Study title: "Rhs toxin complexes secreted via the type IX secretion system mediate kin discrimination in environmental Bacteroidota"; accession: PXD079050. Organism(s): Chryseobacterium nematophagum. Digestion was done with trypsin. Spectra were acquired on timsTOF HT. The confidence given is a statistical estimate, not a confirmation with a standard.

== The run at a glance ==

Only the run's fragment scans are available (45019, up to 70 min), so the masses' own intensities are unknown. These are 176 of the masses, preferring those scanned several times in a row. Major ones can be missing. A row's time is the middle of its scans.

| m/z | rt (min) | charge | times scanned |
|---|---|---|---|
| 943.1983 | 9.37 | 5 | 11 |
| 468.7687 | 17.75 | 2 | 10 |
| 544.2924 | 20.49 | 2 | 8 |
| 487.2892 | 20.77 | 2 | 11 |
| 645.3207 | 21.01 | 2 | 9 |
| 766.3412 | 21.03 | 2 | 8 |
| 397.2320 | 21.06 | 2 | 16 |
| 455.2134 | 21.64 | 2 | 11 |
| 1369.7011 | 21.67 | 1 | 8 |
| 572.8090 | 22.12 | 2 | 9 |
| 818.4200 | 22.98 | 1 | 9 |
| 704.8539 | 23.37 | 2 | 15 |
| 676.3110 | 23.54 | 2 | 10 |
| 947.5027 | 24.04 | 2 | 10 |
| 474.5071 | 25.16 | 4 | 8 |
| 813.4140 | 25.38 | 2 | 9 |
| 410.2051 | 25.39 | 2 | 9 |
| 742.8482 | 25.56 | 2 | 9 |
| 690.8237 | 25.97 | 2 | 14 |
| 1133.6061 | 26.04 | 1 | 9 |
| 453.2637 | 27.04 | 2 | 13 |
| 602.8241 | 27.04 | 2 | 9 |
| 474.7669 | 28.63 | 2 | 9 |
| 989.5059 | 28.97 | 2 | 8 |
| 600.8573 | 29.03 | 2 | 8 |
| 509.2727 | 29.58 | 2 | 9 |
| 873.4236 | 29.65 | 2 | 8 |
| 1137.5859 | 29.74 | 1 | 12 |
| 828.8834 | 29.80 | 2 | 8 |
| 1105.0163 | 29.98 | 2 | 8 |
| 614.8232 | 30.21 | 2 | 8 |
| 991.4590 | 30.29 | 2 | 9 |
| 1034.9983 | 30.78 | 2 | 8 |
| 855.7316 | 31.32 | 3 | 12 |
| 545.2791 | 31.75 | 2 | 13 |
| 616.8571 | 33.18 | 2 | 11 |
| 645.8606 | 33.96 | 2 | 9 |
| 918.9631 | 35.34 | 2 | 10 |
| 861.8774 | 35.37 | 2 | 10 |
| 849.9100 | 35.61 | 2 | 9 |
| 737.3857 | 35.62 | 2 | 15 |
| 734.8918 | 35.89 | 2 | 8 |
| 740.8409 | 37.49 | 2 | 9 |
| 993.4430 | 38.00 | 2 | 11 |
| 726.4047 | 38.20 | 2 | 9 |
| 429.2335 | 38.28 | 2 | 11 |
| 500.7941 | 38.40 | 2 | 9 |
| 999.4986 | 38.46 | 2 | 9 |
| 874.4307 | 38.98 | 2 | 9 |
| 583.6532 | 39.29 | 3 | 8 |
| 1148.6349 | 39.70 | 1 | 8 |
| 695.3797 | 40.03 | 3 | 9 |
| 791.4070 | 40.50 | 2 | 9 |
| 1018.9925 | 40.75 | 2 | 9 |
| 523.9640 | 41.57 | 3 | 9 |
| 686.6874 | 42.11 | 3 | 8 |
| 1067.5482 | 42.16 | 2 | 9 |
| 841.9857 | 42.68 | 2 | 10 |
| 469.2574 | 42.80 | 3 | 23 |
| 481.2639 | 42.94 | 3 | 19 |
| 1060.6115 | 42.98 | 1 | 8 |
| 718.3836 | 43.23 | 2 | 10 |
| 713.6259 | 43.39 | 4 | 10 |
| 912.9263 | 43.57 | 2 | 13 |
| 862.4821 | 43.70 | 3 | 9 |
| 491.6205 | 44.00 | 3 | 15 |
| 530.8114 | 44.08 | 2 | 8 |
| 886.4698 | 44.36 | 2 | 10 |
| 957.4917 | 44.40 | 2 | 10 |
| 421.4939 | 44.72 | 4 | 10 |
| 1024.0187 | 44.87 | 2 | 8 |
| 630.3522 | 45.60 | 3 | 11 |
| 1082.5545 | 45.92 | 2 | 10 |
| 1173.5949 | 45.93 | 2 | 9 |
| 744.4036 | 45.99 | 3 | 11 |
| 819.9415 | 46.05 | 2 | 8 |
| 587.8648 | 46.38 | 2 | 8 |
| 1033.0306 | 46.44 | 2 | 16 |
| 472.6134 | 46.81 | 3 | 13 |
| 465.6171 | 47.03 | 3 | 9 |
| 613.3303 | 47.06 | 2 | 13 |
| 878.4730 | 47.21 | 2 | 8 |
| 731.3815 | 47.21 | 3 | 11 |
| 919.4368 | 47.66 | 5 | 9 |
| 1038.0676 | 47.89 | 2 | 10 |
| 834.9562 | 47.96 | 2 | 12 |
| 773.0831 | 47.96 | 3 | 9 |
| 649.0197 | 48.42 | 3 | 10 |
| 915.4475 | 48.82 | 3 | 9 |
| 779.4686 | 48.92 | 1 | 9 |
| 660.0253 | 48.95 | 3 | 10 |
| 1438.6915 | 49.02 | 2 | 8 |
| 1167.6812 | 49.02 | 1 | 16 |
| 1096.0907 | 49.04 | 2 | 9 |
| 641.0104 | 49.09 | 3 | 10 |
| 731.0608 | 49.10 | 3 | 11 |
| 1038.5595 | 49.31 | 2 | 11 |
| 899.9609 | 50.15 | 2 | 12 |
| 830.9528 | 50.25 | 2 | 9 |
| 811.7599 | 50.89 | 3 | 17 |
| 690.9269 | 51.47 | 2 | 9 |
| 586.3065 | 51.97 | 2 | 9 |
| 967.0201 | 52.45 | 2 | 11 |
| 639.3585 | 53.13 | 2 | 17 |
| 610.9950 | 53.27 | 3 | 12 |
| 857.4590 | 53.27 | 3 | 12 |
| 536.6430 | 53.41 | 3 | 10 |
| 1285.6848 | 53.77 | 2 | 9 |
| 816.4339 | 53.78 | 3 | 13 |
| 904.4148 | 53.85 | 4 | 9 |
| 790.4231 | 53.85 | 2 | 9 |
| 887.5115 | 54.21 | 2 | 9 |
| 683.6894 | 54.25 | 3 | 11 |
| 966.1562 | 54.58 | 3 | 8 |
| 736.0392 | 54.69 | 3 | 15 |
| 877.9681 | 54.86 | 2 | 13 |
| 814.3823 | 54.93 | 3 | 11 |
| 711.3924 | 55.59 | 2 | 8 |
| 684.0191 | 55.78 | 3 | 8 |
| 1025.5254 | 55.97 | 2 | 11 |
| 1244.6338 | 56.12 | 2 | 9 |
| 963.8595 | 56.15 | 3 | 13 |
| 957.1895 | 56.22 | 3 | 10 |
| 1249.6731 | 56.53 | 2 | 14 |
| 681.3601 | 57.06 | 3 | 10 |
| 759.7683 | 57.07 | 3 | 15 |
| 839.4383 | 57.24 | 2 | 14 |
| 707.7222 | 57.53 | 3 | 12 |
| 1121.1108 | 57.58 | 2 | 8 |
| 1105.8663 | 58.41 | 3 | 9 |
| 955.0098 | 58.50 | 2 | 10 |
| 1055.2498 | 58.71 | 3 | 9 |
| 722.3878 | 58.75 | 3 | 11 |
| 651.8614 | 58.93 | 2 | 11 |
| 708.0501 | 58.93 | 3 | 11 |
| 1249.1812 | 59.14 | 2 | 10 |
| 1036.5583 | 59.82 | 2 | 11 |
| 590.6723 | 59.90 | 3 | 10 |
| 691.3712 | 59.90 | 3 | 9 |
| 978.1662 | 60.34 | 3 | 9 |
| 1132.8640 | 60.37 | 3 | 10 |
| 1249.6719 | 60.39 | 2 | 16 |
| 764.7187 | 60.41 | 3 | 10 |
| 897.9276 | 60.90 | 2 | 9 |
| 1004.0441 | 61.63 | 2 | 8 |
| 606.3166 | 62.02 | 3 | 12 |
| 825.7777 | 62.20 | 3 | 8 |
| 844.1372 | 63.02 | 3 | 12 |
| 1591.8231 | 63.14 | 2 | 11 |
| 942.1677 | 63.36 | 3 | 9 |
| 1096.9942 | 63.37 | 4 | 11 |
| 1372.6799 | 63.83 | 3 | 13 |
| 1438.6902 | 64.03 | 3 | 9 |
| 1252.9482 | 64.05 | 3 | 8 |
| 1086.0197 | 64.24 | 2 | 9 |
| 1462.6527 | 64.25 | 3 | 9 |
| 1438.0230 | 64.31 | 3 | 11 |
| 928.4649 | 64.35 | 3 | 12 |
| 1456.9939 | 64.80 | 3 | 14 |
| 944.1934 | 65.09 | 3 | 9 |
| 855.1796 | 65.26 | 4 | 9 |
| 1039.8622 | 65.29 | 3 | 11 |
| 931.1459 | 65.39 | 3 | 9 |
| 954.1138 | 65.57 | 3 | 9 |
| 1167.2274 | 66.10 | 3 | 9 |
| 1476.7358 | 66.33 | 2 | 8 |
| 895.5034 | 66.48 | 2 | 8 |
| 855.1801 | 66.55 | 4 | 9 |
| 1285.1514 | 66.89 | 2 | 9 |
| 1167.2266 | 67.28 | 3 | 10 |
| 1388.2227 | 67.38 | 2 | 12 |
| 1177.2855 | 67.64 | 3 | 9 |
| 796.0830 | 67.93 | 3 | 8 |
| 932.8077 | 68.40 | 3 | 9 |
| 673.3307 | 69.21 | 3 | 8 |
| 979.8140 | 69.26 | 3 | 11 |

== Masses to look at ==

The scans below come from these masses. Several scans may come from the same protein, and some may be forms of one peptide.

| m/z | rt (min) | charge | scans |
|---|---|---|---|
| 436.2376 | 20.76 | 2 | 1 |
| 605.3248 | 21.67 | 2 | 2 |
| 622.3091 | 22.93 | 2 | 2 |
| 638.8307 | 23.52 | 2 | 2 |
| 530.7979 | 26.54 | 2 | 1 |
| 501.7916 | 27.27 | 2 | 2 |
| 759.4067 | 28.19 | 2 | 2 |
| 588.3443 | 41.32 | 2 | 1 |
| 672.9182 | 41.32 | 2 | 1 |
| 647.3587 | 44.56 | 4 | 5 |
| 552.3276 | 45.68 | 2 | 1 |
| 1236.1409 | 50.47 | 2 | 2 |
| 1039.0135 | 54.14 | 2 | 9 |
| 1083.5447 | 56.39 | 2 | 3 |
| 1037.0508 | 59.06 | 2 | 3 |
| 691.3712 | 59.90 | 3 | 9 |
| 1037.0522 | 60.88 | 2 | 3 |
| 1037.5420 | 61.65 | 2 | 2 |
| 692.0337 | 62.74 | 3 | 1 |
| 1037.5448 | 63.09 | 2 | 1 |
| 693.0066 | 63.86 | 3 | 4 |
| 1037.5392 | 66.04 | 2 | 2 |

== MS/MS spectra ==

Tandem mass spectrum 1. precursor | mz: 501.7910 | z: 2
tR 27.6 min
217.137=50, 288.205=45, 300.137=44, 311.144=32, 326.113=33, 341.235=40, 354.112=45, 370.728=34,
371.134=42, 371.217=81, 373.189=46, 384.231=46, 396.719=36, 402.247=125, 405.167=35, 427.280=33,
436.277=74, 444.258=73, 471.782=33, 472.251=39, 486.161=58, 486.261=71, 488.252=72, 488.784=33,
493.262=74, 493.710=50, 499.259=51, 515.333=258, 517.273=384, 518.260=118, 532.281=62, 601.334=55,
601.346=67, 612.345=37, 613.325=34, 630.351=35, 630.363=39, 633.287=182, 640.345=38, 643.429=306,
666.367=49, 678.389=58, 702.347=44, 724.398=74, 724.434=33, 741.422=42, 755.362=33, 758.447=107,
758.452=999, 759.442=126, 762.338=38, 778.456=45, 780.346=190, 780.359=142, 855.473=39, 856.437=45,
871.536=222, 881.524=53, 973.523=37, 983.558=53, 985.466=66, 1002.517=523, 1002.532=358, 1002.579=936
Candidates, best first:
#1 MIDKINIR: almost certain, 99%
Protein: NUDIX hydrolase (D1632_09770, A0A3M7LAW0)
Fragment annotation: 288.205 -> y_2, 402.247 -> y_3, 515.333 -> y_4, 643.429 -> y_5, 758.452 -> y_6, 871.536 -> y_7, 436.277 -> y_7++, 488.252 -> b_4, 601.334 -> b_5, 741.422 -> y_6-NH3, 370.728 -> y_6-H2O++, 371.217 -> y_6-NH3++, 217.137 -> a_2, 1002.579 -> precursor

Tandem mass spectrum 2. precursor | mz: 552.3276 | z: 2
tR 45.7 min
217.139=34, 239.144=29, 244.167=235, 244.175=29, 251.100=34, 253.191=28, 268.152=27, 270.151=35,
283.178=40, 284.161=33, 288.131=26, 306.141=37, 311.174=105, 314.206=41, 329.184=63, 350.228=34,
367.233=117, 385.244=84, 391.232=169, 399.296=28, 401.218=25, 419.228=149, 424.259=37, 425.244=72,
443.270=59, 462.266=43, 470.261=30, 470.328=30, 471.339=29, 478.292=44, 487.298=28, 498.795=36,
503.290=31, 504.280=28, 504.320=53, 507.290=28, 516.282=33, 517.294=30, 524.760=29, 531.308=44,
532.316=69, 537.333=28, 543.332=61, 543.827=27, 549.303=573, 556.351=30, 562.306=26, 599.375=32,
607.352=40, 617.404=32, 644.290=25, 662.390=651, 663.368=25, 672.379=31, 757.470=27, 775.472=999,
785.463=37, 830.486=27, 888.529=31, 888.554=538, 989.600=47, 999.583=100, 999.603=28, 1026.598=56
Candidates, best first:
#1 NTILLSAFPK: almost certain, 99%
Protein: M penetrans family 1 protein (D1631_02170, A0A3M7TBQ2)
Fragment annotation: 244.167 -> y_2, 391.232 -> y_3, 462.266 -> y_4, 549.303 -> y_5, 662.390 -> y_6, 775.472 -> y_7, 888.554 -> y_8, 989.600 -> y_9, 329.184 -> b_3, 757.470 -> y_7-H2O, 311.174 -> b_3-H2O, 424.259 -> b_4-H2O, 425.244 -> b_4-NH3, 537.333 -> b_5-H2O, 314.206 -> internal LLS, 385.244 -> internal LLSA, 419.228 -> internal LSAF

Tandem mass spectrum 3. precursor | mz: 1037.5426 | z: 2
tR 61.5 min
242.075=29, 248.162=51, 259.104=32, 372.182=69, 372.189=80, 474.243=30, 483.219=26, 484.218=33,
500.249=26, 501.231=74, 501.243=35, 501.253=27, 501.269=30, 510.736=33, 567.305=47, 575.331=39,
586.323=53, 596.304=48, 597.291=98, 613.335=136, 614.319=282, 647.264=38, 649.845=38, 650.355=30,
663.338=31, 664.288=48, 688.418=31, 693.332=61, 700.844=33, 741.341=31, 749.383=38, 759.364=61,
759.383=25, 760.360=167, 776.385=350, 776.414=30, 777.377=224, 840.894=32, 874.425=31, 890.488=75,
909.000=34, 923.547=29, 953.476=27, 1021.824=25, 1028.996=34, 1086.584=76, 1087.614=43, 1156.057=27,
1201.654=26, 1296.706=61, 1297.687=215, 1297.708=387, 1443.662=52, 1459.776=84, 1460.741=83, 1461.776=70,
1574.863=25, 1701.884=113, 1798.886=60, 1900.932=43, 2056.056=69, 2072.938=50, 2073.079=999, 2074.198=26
Candidates, best first:
#1 NSGIQ[+0.9840]IYPNPVSDILN[+0.9840]VTK: highly likely, 95%
Protein: T9SS C-terminal target domain-containing protein (D1632_17445, A0A3M7L9E5)
Fragment annotation: 248.162 -> y_2, 575.331 -> y_5, 688.418 -> y_6, 890.488 -> y_8, 1086.584 -> y_10, 1297.708 -> y_12, 1460.741 -> y_13, 259.104 -> b_3, 372.189 -> b_4, 501.231 -> b_5, 614.319 -> b_6, 777.377 -> b_7, 874.425 -> b_8, 242.075 -> b_3-NH3, 483.219 -> b_5-H2O, 596.304 -> b_6-H2O, 597.291 -> b_6-NH3, 759.364 -> b_7-H2O, 760.360 -> b_7-NH3, 586.323 -> a_6, 749.383 -> a_7

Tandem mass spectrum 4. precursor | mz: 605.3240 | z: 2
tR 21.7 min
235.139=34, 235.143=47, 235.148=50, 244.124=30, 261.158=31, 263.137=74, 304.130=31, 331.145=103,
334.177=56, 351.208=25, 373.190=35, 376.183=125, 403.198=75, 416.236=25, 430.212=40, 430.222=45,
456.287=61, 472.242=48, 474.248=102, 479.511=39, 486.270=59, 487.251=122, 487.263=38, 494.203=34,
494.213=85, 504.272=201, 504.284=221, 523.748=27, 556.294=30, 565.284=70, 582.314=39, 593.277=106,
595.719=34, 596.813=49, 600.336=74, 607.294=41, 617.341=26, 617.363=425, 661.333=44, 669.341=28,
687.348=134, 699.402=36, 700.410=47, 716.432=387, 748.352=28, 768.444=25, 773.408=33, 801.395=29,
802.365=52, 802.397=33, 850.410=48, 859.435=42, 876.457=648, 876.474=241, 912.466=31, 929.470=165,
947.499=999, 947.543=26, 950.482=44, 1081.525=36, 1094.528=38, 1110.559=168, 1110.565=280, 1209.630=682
Candidates, best first:
#1 VYAC[+57.0215]VIKDNK: almost certain, 99%
Protein: NUDIX hydrolase (D1632_09770, A0A3M7LAW0)
Fragment annotation: 261.158 -> y_2, 376.183 -> y_3, 504.272 -> y_4, 617.363 -> y_5, 716.432 -> y_6, 876.457 -> y_7, 947.499 -> y_8, 474.248 -> y_8++, 1110.559 -> y_9, 263.137 -> b_2, 334.177 -> b_3, 494.203 -> b_4, 593.277 -> b_5, 486.270 -> y_4-H2O, 487.251 -> y_4-NH3, 600.336 -> y_5-NH3, 699.402 -> y_6-NH3, 859.435 -> y_7-NH3, 430.222 -> y_7-NH3++, 929.470 -> y_8-H2O, 523.748 -> b_9-NH3++, 235.143 -> a_2, 565.284 -> a_5, 596.813 -> precursor-NH3++, 1209.630 -> precursor, 331.145 -> internal AC[+57.0215]V, 373.190 -> internal C[+57.0215]VI

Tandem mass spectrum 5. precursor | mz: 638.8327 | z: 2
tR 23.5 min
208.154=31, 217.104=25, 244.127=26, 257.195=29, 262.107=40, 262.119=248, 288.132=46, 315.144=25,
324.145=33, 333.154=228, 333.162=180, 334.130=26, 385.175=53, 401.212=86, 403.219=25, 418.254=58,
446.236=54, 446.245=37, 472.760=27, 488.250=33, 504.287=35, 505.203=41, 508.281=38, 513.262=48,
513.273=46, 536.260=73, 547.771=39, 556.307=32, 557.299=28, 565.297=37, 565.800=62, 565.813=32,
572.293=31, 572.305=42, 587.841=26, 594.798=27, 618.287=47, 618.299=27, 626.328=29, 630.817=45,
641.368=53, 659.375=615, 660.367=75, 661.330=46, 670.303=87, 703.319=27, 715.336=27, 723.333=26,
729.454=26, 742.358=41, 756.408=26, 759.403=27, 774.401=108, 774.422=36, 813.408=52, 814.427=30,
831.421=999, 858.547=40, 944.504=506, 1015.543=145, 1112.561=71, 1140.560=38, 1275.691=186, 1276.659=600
Candidates, best first:
#1 FNAIGDPTADKK: almost certain, 99%
Protein: TerD family protein (D1632_16005, A0A3M7LC08)
Fragment annotation: 659.375 -> y_6, 774.401 -> y_7, 831.421 -> y_8, 944.504 -> y_9, 472.760 -> y_9++, 1015.543 -> y_10, 508.281 -> y_10++, 565.297 -> y_11++, 262.119 -> b_2, 333.154 -> b_3, 446.236 -> b_4, 618.287 -> b_6, 715.336 -> b_7, 257.195 -> y_2-H2O, 641.368 -> y_6-H2O, 813.408 -> y_8-H2O, 1112.561 -> y_11-NH3, 315.144 -> b_3-H2O, 1276.659 -> precursor

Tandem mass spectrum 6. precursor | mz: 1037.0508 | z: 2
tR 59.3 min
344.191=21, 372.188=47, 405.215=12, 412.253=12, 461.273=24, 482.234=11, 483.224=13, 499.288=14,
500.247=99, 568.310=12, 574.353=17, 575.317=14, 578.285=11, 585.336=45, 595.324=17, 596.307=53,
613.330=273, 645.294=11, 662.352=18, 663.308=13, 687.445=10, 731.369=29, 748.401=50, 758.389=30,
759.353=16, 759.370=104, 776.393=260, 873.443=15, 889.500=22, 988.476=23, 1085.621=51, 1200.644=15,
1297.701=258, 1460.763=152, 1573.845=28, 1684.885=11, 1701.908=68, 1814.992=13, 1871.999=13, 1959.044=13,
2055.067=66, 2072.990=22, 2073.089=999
Compared with scan 3, the neutral mass is about 0.98 Da lighter. The peaks in common include scan 3's b_4, y_12 and y_13. Shifted by that mass: scan 3's b_5 to 500.247, b_6 to 613.330, b_7 to 776.393, b_8 to 873.443, y_5 to 574.353.
Candidates, best first:
#1 NSGIQIYPN[+0.9840]PVSDILNVTK: almost certain, 99%
Protein: T9SS C-terminal target domain-containing protein (D1632_17445, A0A3M7L9E5)
Fragment annotation: 461.273 -> y_4, 574.353 -> y_5, 687.445 -> y_6, 889.500 -> y_8, 1085.621 -> y_10, 1200.644 -> y_11, 1297.701 -> y_12, 1460.763 -> y_13, 1573.845 -> y_14, 1701.908 -> y_15, 1814.992 -> y_16, 1871.999 -> y_17, 1959.044 -> y_18, 372.188 -> b_4, 500.247 -> b_5, 613.330 -> b_6, 776.393 -> b_7, 873.443 -> b_8, 988.476 -> b_9, 1684.885 -> y_15-NH3, 482.234 -> b_5-H2O, 483.224 -> b_5-NH3, 595.324 -> b_6-H2O, 596.307 -> b_6-NH3, 758.389 -> b_7-H2O, 759.370 -> b_7-NH3, 344.191 -> a_4, 585.336 -> a_6, 748.401 -> a_7, 2073.089 -> precursor, 405.215 -> internal QIY, 412.253 -> internal GIQI

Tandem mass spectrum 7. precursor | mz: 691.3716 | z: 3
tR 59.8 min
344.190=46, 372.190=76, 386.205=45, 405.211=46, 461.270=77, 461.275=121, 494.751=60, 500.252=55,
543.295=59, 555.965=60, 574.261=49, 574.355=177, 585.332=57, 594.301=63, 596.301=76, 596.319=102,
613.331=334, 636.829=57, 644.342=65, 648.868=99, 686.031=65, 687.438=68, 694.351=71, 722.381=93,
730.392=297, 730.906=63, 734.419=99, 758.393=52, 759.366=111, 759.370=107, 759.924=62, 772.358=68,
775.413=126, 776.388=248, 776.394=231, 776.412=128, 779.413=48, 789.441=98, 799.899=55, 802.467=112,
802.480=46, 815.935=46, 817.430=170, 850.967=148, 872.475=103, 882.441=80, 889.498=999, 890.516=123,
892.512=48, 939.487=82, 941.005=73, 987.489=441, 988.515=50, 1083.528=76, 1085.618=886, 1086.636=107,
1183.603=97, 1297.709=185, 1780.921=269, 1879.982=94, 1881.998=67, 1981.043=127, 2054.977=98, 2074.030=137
Compared with scan 6, the neutral mass is about 0.99 Da lighter. The peaks in common include scan 6's b_5, b_6, b_7, y_4, y_5, y_6, y_8 and y_10. Shifted by that mass: scan 6's b_9 to 987.489.
Candidates, best first:
#1 NSGIQIYPNPVSDILNVTK: almost certain, 99%
Protein: T9SS C-terminal target domain-containing protein (D1632_17445, A0A3M7L9E5)
Fragment annotation: 461.270 -> y_4, 574.355 -> y_5, 687.438 -> y_6, 802.467 -> y_7, 889.498 -> y_8, 1085.618 -> y_10, 648.868 -> y_12++, 730.392 -> y_13++, 850.967 -> y_15++, 372.190 -> b_4, 500.252 -> b_5, 613.331 -> b_6, 776.394 -> b_7, 987.489 -> b_9, 1183.603 -> b_11, 872.475 -> y_8-NH3, 596.301 -> b_6-NH3, 758.393 -> b_7-H2O, 759.366 -> b_7-NH3, 585.332 -> a_6, 386.205 -> internal SGIQ, 405.211 -> internal QIY

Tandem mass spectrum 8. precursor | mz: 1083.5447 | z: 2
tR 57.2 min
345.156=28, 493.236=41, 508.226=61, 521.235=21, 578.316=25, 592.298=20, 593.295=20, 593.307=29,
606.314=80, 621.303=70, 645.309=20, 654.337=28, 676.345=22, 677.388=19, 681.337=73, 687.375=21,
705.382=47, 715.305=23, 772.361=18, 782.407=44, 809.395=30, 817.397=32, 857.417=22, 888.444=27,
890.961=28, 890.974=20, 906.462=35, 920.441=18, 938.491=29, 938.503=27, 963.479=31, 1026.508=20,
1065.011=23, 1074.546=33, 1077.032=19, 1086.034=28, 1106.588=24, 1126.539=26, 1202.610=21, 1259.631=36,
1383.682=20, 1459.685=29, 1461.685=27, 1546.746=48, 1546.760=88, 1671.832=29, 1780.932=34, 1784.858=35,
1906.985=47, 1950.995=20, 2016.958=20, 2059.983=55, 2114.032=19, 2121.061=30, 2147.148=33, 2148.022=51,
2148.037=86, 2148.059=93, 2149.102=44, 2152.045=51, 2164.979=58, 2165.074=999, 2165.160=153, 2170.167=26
Candidates, best first:
#1 IYTDLVNSGYTGVQATYTAK selected as M+1: highly likely, 90%
Protein: Uncharacterized protein (D1632_11715, A0A3M7L8K2)
Fragment annotation: 782.407 -> y_7, 938.491 -> y_9, 1202.610 -> y_11, 1259.631 -> y_12, 1026.508 -> y_19++, 493.236 -> b_4, 606.314 -> b_5, 705.382 -> b_6, 906.462 -> b_8, 963.479 -> b_9, 1126.539 -> b_10, 1383.682 -> b_13, 593.295 -> y_11-NH3++, 687.375 -> b_6-H2O, 888.444 -> b_8-H2O, 578.316 -> a_5, 677.388 -> a_6, 2165.074 -> precursor

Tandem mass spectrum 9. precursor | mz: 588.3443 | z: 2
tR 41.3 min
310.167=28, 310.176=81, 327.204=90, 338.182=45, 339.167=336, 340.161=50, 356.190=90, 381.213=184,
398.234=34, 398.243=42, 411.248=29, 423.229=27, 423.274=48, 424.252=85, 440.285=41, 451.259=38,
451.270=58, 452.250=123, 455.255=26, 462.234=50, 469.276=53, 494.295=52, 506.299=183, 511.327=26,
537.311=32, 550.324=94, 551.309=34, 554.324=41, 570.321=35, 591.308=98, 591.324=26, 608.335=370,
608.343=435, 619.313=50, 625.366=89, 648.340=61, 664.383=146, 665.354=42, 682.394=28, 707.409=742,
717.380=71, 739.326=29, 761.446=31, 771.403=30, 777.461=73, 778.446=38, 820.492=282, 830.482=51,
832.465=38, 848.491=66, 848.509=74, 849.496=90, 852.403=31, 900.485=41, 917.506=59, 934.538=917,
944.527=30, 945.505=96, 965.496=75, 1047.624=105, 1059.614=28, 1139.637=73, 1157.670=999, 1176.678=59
Candidates, best first:
#1 QINLVNIAYK: almost certain, 99%
Protein: M penetrans family 1 protein (D1631_02170, A0A3M7TBQ2)
Fragment annotation: 310.176 -> y_2, 381.213 -> y_3, 494.295 -> y_4, 608.343 -> y_5, 707.409 -> y_6, 820.492 -> y_7, 934.538 -> y_8, 1047.624 -> y_9, 356.190 -> b_3, 469.276 -> b_4, 682.394 -> b_6, 591.308 -> y_5-NH3, 917.506 -> y_8-NH3, 338.182 -> b_3-H2O, 339.167 -> b_3-NH3, 451.270 -> b_4-H2O, 452.250 -> b_4-NH3, 550.324 -> b_5-H2O, 551.309 -> b_5-NH3, 664.383 -> b_6-H2O, 665.354 -> b_6-NH3, 777.461 -> b_7-H2O, 778.446 -> b_7-NH3, 848.491 -> b_8-H2O, 849.496 -> b_8-NH3, 327.204 -> internal NLV, 398.243 -> internal VNIA, 440.285 -> internal INLV, 462.234 -> internal NIAY

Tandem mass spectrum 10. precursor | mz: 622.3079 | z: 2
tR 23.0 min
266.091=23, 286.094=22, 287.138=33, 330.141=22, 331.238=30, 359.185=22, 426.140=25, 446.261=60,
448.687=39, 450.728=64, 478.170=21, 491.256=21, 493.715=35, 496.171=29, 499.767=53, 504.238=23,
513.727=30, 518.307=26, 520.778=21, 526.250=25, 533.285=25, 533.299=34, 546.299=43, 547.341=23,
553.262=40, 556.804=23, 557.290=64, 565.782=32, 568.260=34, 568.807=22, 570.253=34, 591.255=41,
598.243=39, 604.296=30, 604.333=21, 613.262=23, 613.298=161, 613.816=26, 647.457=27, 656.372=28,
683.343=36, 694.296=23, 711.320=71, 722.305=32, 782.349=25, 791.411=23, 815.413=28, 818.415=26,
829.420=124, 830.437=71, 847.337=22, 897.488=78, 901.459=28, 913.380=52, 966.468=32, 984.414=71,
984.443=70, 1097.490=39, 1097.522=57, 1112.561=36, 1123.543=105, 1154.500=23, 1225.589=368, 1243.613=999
Candidates, best first:
#1 MNTNHISDAIK: almost certain, 99%
Protein: M penetrans family 1 protein (D1631_02170, A0A3M7TBQ2)
Fragment annotation: 331.238 -> y_3, 446.261 -> y_4, 533.299 -> y_5, 897.488 -> y_8, 499.767 -> y_9++, 1112.561 -> y_10, 598.243 -> b_5, 711.320 -> b_6, 913.380 -> b_8, 984.414 -> b_9, 1097.490 -> b_10, 491.256 -> y_9-NH3++, 694.296 -> b_6-NH3, 448.687 -> b_8-NH3++, 613.298 -> precursor-H2O++, 1243.613 -> precursor, 330.141 -> internal NTN

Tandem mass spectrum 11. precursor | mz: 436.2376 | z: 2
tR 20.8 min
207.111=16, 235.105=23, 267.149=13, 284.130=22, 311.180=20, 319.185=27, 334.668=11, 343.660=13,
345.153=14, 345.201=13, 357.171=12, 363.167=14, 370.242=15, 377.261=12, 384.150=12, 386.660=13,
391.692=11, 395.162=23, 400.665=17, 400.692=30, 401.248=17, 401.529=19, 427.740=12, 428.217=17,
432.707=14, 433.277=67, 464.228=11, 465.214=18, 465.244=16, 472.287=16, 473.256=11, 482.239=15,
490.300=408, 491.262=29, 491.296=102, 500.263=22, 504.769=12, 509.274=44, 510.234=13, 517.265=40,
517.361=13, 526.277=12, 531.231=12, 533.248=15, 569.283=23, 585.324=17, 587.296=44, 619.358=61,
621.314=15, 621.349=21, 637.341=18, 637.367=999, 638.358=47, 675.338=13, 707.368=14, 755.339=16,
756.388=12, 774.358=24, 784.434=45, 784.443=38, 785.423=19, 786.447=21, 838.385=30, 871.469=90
Candidates, best first:
#1 SFFGGTKK: highly likely, 95%
Protein: TerD family protein (D1632_16005, A0A3M7LC08)
Fragment annotation: 433.277 -> y_4, 490.300 -> y_5, 637.367 -> y_6, 319.185 -> y_6++, 784.434 -> y_7, 235.105 -> b_2, 472.287 -> y_5-H2O, 619.358 -> y_6-H2O, 207.111 -> a_2, 871.469 -> precursor, 363.167 -> internal FGGT

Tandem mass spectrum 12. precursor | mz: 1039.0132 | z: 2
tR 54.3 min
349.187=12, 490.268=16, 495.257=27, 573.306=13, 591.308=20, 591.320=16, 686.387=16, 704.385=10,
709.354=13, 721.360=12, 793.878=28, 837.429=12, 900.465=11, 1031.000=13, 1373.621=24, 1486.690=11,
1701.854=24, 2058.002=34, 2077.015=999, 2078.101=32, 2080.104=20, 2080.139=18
Candidates, best first:
#1 GGYVITIEDYEKDVFNSK: highly likely, 90%
Protein: T9SS C-terminal target domain-containing protein (D1632_17445, A0A3M7L9E5)
Fragment annotation: 495.257 -> y_4, 709.354 -> y_6, 1373.621 -> y_11, 1486.690 -> y_12, 900.465 -> y_15++, 490.268 -> b_5, 591.308 -> b_6, 704.385 -> b_7, 573.306 -> b_6-H2O, 686.387 -> b_7-H2O, 2077.015 -> precursor

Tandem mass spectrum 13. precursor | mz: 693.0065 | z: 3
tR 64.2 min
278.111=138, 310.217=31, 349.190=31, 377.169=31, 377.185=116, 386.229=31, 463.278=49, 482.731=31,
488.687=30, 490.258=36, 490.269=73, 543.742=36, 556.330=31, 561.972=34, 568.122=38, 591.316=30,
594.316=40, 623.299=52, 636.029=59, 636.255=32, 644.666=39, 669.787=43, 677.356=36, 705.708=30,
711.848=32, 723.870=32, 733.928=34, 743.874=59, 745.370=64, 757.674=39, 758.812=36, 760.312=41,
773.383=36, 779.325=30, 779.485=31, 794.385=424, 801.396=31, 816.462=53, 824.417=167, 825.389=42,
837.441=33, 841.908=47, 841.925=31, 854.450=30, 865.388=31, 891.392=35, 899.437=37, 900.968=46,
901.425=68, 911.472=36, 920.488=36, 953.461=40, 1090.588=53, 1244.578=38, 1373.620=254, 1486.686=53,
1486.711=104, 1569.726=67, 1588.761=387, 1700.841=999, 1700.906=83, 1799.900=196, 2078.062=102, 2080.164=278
The same neutral mass as scan 12, at another charge, but 10 min later. Shared peaks include scan 12's b_5, b_6, y_11 and y_12.
Candidates, best first:
#1 GGYVITIEDYEKDVFNSK: highly likely, 90%
Protein: T9SS C-terminal target domain-containing protein (D1632_17445, A0A3M7L9E5)
Fragment annotation: 594.316 -> y_5, 837.441 -> y_7, 1244.578 -> y_10, 1373.620 -> y_11, 1486.711 -> y_12, 794.385 -> y_13++, 1700.841 -> y_14, 1799.900 -> y_15, 278.111 -> b_3, 377.185 -> b_4, 490.269 -> b_5, 591.316 -> b_6, 1569.726 -> y_13-H2O, 841.925 -> y_14-H2O++, 349.190 -> a_4

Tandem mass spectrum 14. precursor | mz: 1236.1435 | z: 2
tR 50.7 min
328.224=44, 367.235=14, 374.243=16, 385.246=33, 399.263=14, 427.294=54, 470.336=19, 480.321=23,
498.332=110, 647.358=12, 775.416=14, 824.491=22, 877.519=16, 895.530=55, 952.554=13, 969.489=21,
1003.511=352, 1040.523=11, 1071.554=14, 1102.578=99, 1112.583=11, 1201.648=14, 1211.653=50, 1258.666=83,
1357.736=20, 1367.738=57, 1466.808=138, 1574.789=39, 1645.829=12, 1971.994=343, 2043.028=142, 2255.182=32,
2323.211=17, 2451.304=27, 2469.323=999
Candidates, best first: unidentified
Several fragments fit a peptide of similar m/z: TLIVAPQTAGC[+57.0215]VGVVPMQC[+57.0215]LQVK (2+, m/z 1235.14): 328.224 -> b_3, 374.243 -> y_3, 427.294 -> b_4, 498.332 -> b_5, 647.358 -> y_5, 775.416 -> y_6, 824.491 -> b_8, 895.530 -> b_9, 1003.511 -> y_8, 1102.578 -> y_9, 1112.583 -> b_11, 1201.648 -> y_10, 1211.653 -> b_12, 1258.666 -> y_11, 1357.736 -> y_12, 1367.738 -> b_14, 1466.808 -> b_15, 1574.789 -> y_14, 1645.829 -> y_15, 2043.028 -> y_19, 2255.182 -> y_21, 2323.211 -> b_22

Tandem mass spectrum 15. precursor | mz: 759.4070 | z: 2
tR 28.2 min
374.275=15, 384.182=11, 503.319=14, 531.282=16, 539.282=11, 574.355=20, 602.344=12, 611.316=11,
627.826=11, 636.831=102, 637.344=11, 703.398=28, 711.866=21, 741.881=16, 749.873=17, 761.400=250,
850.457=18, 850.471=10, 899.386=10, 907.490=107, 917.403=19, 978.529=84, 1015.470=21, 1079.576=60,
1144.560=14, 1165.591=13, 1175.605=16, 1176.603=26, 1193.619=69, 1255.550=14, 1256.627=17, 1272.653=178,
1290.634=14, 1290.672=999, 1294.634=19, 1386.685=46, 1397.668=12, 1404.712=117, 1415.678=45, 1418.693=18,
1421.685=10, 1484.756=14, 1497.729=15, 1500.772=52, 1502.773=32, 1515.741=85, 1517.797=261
Candidates, best first:
#1 INPNTAGFEAEVKK: almost certain, 99%
Protein: M penetrans family 1 protein (D1631_02170, A0A3M7TBQ2)
Fragment annotation: 374.275 -> y_3, 503.319 -> y_4, 574.355 -> y_5, 703.398 -> y_6, 850.471 -> y_7, 907.490 -> y_8, 978.529 -> y_9, 1079.576 -> y_10, 1193.619 -> y_11, 1290.672 -> y_12, 1404.712 -> y_13, 611.316 -> b_6, 531.282 -> y_10-H2O++, 1175.605 -> y_11-H2O, 1176.603 -> y_11-NH3, 1272.653 -> y_12-H2O, 636.831 -> y_12-H2O++, 1517.797 -> precursor

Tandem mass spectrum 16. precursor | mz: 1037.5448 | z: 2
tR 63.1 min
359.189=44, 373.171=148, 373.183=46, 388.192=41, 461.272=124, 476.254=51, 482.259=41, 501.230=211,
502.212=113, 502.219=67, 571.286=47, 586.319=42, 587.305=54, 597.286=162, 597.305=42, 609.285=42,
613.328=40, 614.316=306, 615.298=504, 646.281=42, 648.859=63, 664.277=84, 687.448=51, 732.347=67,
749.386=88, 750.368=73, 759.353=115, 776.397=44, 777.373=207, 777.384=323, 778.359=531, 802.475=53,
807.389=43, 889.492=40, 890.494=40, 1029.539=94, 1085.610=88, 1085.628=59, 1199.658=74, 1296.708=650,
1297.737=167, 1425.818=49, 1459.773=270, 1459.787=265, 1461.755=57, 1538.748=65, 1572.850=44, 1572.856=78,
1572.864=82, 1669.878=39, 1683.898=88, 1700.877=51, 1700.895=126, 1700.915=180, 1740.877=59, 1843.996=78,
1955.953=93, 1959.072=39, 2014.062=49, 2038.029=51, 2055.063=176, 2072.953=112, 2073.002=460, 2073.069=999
Candidates, best first:
#1 N[+0.9840]SGIQIYPNPVSDILNVTK selected as M+1: highly likely, 90%
Protein: T9SS C-terminal target domain-containing protein (D1632_17445, A0A3M7L9E5)
Fragment annotation: 461.272 -> y_4, 687.448 -> y_6, 802.475 -> y_7, 889.492 -> y_8, 1085.628 -> y_10, 1199.658 -> y_11, 1296.708 -> y_12, 648.859 -> y_12++, 1459.773 -> y_13, 1572.864 -> y_14, 1700.915 -> y_15, 373.171 -> b_4, 501.230 -> b_5, 614.316 -> b_6, 777.373 -> b_7, 1683.898 -> y_15-NH3, 597.286 -> b_6-NH3, 759.353 -> b_7-H2O, 586.319 -> a_6, 749.386 -> a_7, 890.494 -> y_8 isotope

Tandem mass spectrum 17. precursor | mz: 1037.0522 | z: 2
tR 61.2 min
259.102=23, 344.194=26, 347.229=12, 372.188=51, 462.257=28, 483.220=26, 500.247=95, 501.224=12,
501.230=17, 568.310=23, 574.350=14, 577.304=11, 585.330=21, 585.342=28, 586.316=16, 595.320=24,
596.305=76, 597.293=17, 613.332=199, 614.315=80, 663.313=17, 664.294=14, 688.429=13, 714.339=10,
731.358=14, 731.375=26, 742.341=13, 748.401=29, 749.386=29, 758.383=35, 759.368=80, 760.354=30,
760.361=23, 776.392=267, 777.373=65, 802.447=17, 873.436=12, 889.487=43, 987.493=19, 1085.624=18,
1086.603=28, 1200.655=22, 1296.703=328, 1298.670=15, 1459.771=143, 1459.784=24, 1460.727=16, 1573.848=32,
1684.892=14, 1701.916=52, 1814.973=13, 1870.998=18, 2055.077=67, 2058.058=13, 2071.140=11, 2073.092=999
Same precursor as scan 6, but 2 min later. A modification may sit on another residue here, which would move the fragments between the two sites. The peaks in common include scan 6's b_5, b_6, b_7, b_8, y_11, y_14, y_15 and y_16.
Candidates, best first:
#1 NSGIQIYPNPVSDILN[+0.9840]VTK: about even, 55%
#2 NSGIQIYPNPVSDILNVTK selected as M+1: less likely, 35%
Protein: T9SS C-terminal target domain-containing protein (D1632_17445, A0A3M7L9E5)
Fragment annotation, assuming the first: 347.229 -> y_3, 462.257 -> y_4, 688.429 -> y_6, 1086.603 -> y_10, 1200.655 -> y_11, 1573.848 -> y_14, 1701.916 -> y_15, 1814.973 -> y_16, 259.102 -> b_3, 372.188 -> b_4, 500.247 -> b_5, 613.332 -> b_6, 776.392 -> b_7, 873.436 -> b_8, 987.493 -> b_9, 1684.892 -> y_15-NH3, 483.220 -> b_5-NH3, 595.320 -> b_6-H2O, 596.305 -> b_6-NH3, 758.383 -> b_7-H2O, 759.368 -> b_7-NH3, 344.194 -> a_4, 748.401 -> a_7, 2073.092 -> precursor

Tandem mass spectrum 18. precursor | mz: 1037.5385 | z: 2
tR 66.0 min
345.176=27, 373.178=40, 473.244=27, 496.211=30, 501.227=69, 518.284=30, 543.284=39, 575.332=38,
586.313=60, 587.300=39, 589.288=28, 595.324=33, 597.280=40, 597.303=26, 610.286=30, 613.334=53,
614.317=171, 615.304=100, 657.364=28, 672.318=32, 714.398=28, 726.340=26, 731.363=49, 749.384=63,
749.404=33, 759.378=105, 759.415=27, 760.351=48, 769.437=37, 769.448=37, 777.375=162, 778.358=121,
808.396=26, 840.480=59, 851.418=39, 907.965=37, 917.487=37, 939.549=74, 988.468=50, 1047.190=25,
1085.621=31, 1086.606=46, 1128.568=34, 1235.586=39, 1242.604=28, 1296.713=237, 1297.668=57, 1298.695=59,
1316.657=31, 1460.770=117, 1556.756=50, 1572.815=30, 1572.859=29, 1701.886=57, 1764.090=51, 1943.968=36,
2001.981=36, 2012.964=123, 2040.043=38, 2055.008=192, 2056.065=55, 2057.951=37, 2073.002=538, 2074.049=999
Same precursor as scan 3, but 5 min later. A modification may sit on another residue here, which would move the fragments between the two sites. Recurring here: scan 3's b_5, b_6, b_7, y_5, y_10 and y_13.
Candidates, best first:
#1 N[+0.9840]SGIQIYPNPVSDILN[+0.9840]VTK: about even, 55%
#2 N[+0.9840]SGIQIYPNPVSDILNVTK selected as M+1: less likely, 10%
#3 NSGIQ[+0.9840]IYPNPVSDILN[+0.9840]VTK: less likely, 5%
Protein: T9SS C-terminal target domain-containing protein (D1632_17445, A0A3M7L9E5), if the peptide is right
Fragment annotation, assuming the first: 575.332 -> y_5, 1086.606 -> y_10, 1460.770 -> y_13, 1701.886 -> y_15, 373.178 -> b_4, 501.227 -> b_5, 614.317 -> b_6, 777.375 -> b_7, 988.468 -> b_9, 597.280 -> b_6-NH3, 759.378 -> b_7-H2O, 760.351 -> b_7-NH3, 345.176 -> a_4, 749.384 -> a_7

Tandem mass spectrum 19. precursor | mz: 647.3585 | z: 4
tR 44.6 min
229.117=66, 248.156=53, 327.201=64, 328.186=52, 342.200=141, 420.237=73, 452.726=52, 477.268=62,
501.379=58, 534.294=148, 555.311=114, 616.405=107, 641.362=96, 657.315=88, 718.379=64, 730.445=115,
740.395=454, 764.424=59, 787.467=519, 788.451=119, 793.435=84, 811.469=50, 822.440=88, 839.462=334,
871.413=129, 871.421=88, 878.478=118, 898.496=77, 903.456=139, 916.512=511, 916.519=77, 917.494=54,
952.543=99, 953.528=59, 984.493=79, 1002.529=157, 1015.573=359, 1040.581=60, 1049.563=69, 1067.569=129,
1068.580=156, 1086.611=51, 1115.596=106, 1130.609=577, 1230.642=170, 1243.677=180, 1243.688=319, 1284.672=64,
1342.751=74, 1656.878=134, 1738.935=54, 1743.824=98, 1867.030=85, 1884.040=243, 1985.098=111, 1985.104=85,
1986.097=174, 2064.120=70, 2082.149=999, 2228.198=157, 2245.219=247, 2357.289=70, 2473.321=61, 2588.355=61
Candidates, best first: unassigned
Several fragments fit a peptide of similar m/z: LDIYPTKVEGQVINVEGNDKILK (4+, m/z 647.11): 229.117 -> b_2, 342.200 -> b_3, 501.379 -> y_4, 616.405 -> y_5, 730.445 -> y_6, 787.467 -> y_7, 916.512 -> y_8, 1015.573 -> y_9

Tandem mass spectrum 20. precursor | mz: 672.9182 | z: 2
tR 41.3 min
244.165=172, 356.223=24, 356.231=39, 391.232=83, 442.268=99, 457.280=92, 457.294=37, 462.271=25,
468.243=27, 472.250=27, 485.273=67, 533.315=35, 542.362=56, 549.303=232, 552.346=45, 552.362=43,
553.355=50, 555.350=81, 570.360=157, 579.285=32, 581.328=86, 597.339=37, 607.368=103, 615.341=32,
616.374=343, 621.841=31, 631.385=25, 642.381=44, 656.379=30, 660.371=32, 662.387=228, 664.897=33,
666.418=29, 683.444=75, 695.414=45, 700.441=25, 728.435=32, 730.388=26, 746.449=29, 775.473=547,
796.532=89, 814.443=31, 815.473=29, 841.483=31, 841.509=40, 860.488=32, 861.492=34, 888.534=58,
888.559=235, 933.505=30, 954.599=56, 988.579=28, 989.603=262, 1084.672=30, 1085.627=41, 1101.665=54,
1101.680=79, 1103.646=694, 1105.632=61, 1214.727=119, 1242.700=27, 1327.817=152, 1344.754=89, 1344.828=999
Relative to scan 2, the neutral mass is about 241.18 Da heavier. Recurring here: that scan's y_2, y_3, y_4, y_5, y_6, y_7, y_8 and y_9. Moved by the same mass: that scan's b_3 to 570.360 (b_5 here).
Candidates, best first:
#1 IKNTILLSAFPK: almost certain, 99%
Protein: M penetrans family 1 protein (D1631_02170, A0A3M7TBQ2)
Fragment annotation: 244.165 -> y_2, 391.232 -> y_3, 462.271 -> y_4, 549.303 -> y_5, 662.387 -> y_6, 775.473 -> y_7, 888.559 -> y_8, 989.603 -> y_9, 1103.646 -> y_10, 616.374 -> y_11++, 356.231 -> b_3, 457.280 -> b_4, 570.360 -> b_5, 683.444 -> b_6, 796.532 -> b_7, 954.599 -> b_9, 1101.665 -> b_10, 1085.627 -> y_10-H2O, 1214.727 -> y_11-NH3, 607.368 -> y_11-H2O++, 552.346 -> b_5-H2O, 666.418 -> b_6-NH3, 542.362 -> a_5, 1344.828 -> precursor, 442.268 -> internal NTIL

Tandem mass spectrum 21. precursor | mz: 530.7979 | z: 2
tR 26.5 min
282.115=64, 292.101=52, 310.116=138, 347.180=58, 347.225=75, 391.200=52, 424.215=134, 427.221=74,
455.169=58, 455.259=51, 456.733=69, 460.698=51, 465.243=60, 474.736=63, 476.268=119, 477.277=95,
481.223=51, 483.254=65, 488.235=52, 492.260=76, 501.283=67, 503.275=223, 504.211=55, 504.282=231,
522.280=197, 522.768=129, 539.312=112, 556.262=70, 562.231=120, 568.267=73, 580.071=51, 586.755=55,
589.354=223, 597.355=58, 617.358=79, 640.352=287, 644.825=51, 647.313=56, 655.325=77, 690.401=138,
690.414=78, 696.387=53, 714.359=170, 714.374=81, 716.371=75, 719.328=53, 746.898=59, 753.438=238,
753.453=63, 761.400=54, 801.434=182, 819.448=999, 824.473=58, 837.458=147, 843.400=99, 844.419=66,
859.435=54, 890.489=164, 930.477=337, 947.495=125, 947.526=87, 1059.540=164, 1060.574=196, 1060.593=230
Candidates, best first:
#1 LQETIETVK: almost certain, 99%
Protein: TerD family protein (D1632_16005, A0A3M7LC08)
Fragment annotation: 347.225 -> y_3, 476.268 -> y_4, 589.354 -> y_5, 690.401 -> y_6, 819.448 -> y_7, 947.495 -> y_8, 714.374 -> b_6, 801.434 -> y_7-H2O, 930.477 -> y_8-NH3, 465.243 -> y_8-H2O++, 522.280 -> precursor-NH3++

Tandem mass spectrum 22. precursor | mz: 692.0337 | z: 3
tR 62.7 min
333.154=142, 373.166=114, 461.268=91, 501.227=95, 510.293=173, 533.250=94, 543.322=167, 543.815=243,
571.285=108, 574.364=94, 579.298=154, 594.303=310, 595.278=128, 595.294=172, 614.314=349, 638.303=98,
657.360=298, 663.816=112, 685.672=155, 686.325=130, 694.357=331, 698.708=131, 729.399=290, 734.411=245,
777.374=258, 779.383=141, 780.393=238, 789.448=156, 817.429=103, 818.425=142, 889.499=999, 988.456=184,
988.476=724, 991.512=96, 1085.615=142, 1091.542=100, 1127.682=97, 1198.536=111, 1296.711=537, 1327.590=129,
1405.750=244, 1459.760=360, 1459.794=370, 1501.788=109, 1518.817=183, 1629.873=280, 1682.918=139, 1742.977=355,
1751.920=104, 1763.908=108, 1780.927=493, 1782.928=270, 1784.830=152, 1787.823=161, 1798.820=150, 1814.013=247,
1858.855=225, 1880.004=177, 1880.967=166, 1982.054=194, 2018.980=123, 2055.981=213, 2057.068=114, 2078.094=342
Candidates, best first:
#1 N[+0.9840]SGIQIYPNPVSDILNVTK selected as M+1: more likely than not, 65%
Protein: T9SS C-terminal target domain-containing protein (D1632_17445, A0A3M7L9E5), if the peptide is right
Fragment annotation: 461.268 -> y_4, 574.364 -> y_5, 889.499 -> y_8, 1085.615 -> y_10, 543.322 -> y_10++, 1296.711 -> y_12, 1459.794 -> y_13, 1814.013 -> y_16, 373.166 -> b_4, 501.227 -> b_5, 614.314 -> b_6, 777.374 -> b_7, 988.476 -> b_9, 1682.918 -> y_15-H2O

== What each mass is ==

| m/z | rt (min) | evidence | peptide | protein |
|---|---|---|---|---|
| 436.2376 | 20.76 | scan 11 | SFFGGTKK | TerD family protein (A0A3M7LC08) |
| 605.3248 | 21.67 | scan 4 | VYAC[+57.0215]VIKDNK | NUDIX hydrolase (A0A3M7LAW0) |
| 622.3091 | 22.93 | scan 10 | MNTNHISDAIK | M penetrans family 1 protein (A0A3M7TBQ2) |
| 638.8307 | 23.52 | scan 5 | FNAIGDPTADKK | TerD family protein (A0A3M7LC08) |
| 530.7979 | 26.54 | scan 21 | LQETIETVK | TerD family protein (A0A3M7LC08) |
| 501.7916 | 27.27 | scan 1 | MIDKINIR | NUDIX hydrolase (A0A3M7LAW0) |
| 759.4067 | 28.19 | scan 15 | INPNTAGFEAEVKK | M penetrans family 1 protein (A0A3M7TBQ2) |
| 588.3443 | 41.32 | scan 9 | QINLVNIAYK | M penetrans family 1 protein (A0A3M7TBQ2) |
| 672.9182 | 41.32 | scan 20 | IKNTILLSAFPK | M penetrans family 1 protein (A0A3M7TBQ2) |
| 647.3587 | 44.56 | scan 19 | unknown | - |
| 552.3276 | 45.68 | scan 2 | NTILLSAFPK | M penetrans family 1 protein (A0A3M7TBQ2) |
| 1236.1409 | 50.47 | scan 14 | unknown | - |
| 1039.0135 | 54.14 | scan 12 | GGYVITIEDYEKDVFNSK | T9SS C-terminal target domain-containing protein (A0A3M7L9E5) |
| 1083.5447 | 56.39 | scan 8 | IYTDLVNSGYTGVQATYTAK selected as M+1 | Uncharacterized protein (A0A3M7L8K2) |
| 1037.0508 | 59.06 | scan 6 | NSGIQIYPN[+0.9840]PVSDILNVTK | T9SS C-terminal target domain-containing protein (A0A3M7L9E5) |
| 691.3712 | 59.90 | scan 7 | NSGIQIYPNPVSDILNVTK | T9SS C-terminal target domain-containing protein (A0A3M7L9E5) |
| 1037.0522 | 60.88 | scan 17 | NSGIQIYPNPVSDILN[+0.9840]VTK (modification uncertain) | T9SS C-terminal target domain-containing protein (A0A3M7L9E5) |
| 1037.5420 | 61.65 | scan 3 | NSGIQ[+0.9840]IYPNPVSDILN[+0.9840]VTK | T9SS C-terminal target domain-containing protein (A0A3M7L9E5) |
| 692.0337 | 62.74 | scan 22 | N[+0.9840]SGIQIYPNPVSDILNVTK selected as M+1 (uncertain) | T9SS C-terminal target domain-containing protein (A0A3M7L9E5), if the peptide is right |
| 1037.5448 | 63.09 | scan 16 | N[+0.9840]SGIQIYPNPVSDILNVTK selected as M+1 | T9SS C-terminal target domain-containing protein (A0A3M7L9E5) |
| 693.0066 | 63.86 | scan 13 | GGYVITIEDYEKDVFNSK | T9SS C-terminal target domain-containing protein (A0A3M7L9E5) |
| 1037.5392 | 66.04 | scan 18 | N[+0.9840]SGIQIYPNPVSDILN[+0.9840]VTK (uncertain) | T9SS C-terminal target domain-containing protein (A0A3M7L9E5), if the peptide is right |

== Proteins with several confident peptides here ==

- Scans 1 and 4: 2 peptides of NUDIX hydrolase (D1632_09770, A0A3M7LAW0). These scans cover residues 1-18 of its 138 residues.
- Scans 2, 9, 10, 15 and 20: 5 peptides of M penetrans family 1 protein (D1631_02170, A0A3M7TBQ2). These scans cover residues 54-78 and 124-145 of its 164 residues.
- Scans 3, 6, 7, 12, 13, 16 and 17: 2 peptides of T9SS C-terminal target domain-containing protein (D1632_17445, A0A3M7L9E5). These scans cover residues 916-934 and 969-986 of its 990 residues. Scans 18 and 22 may belong here too.
- Scans 5, 11 and 21: 3 peptides of TerD family protein (D1632_16005, A0A3M7LC08). These scans cover residues 37-44 and 179-199 of its 203 residues.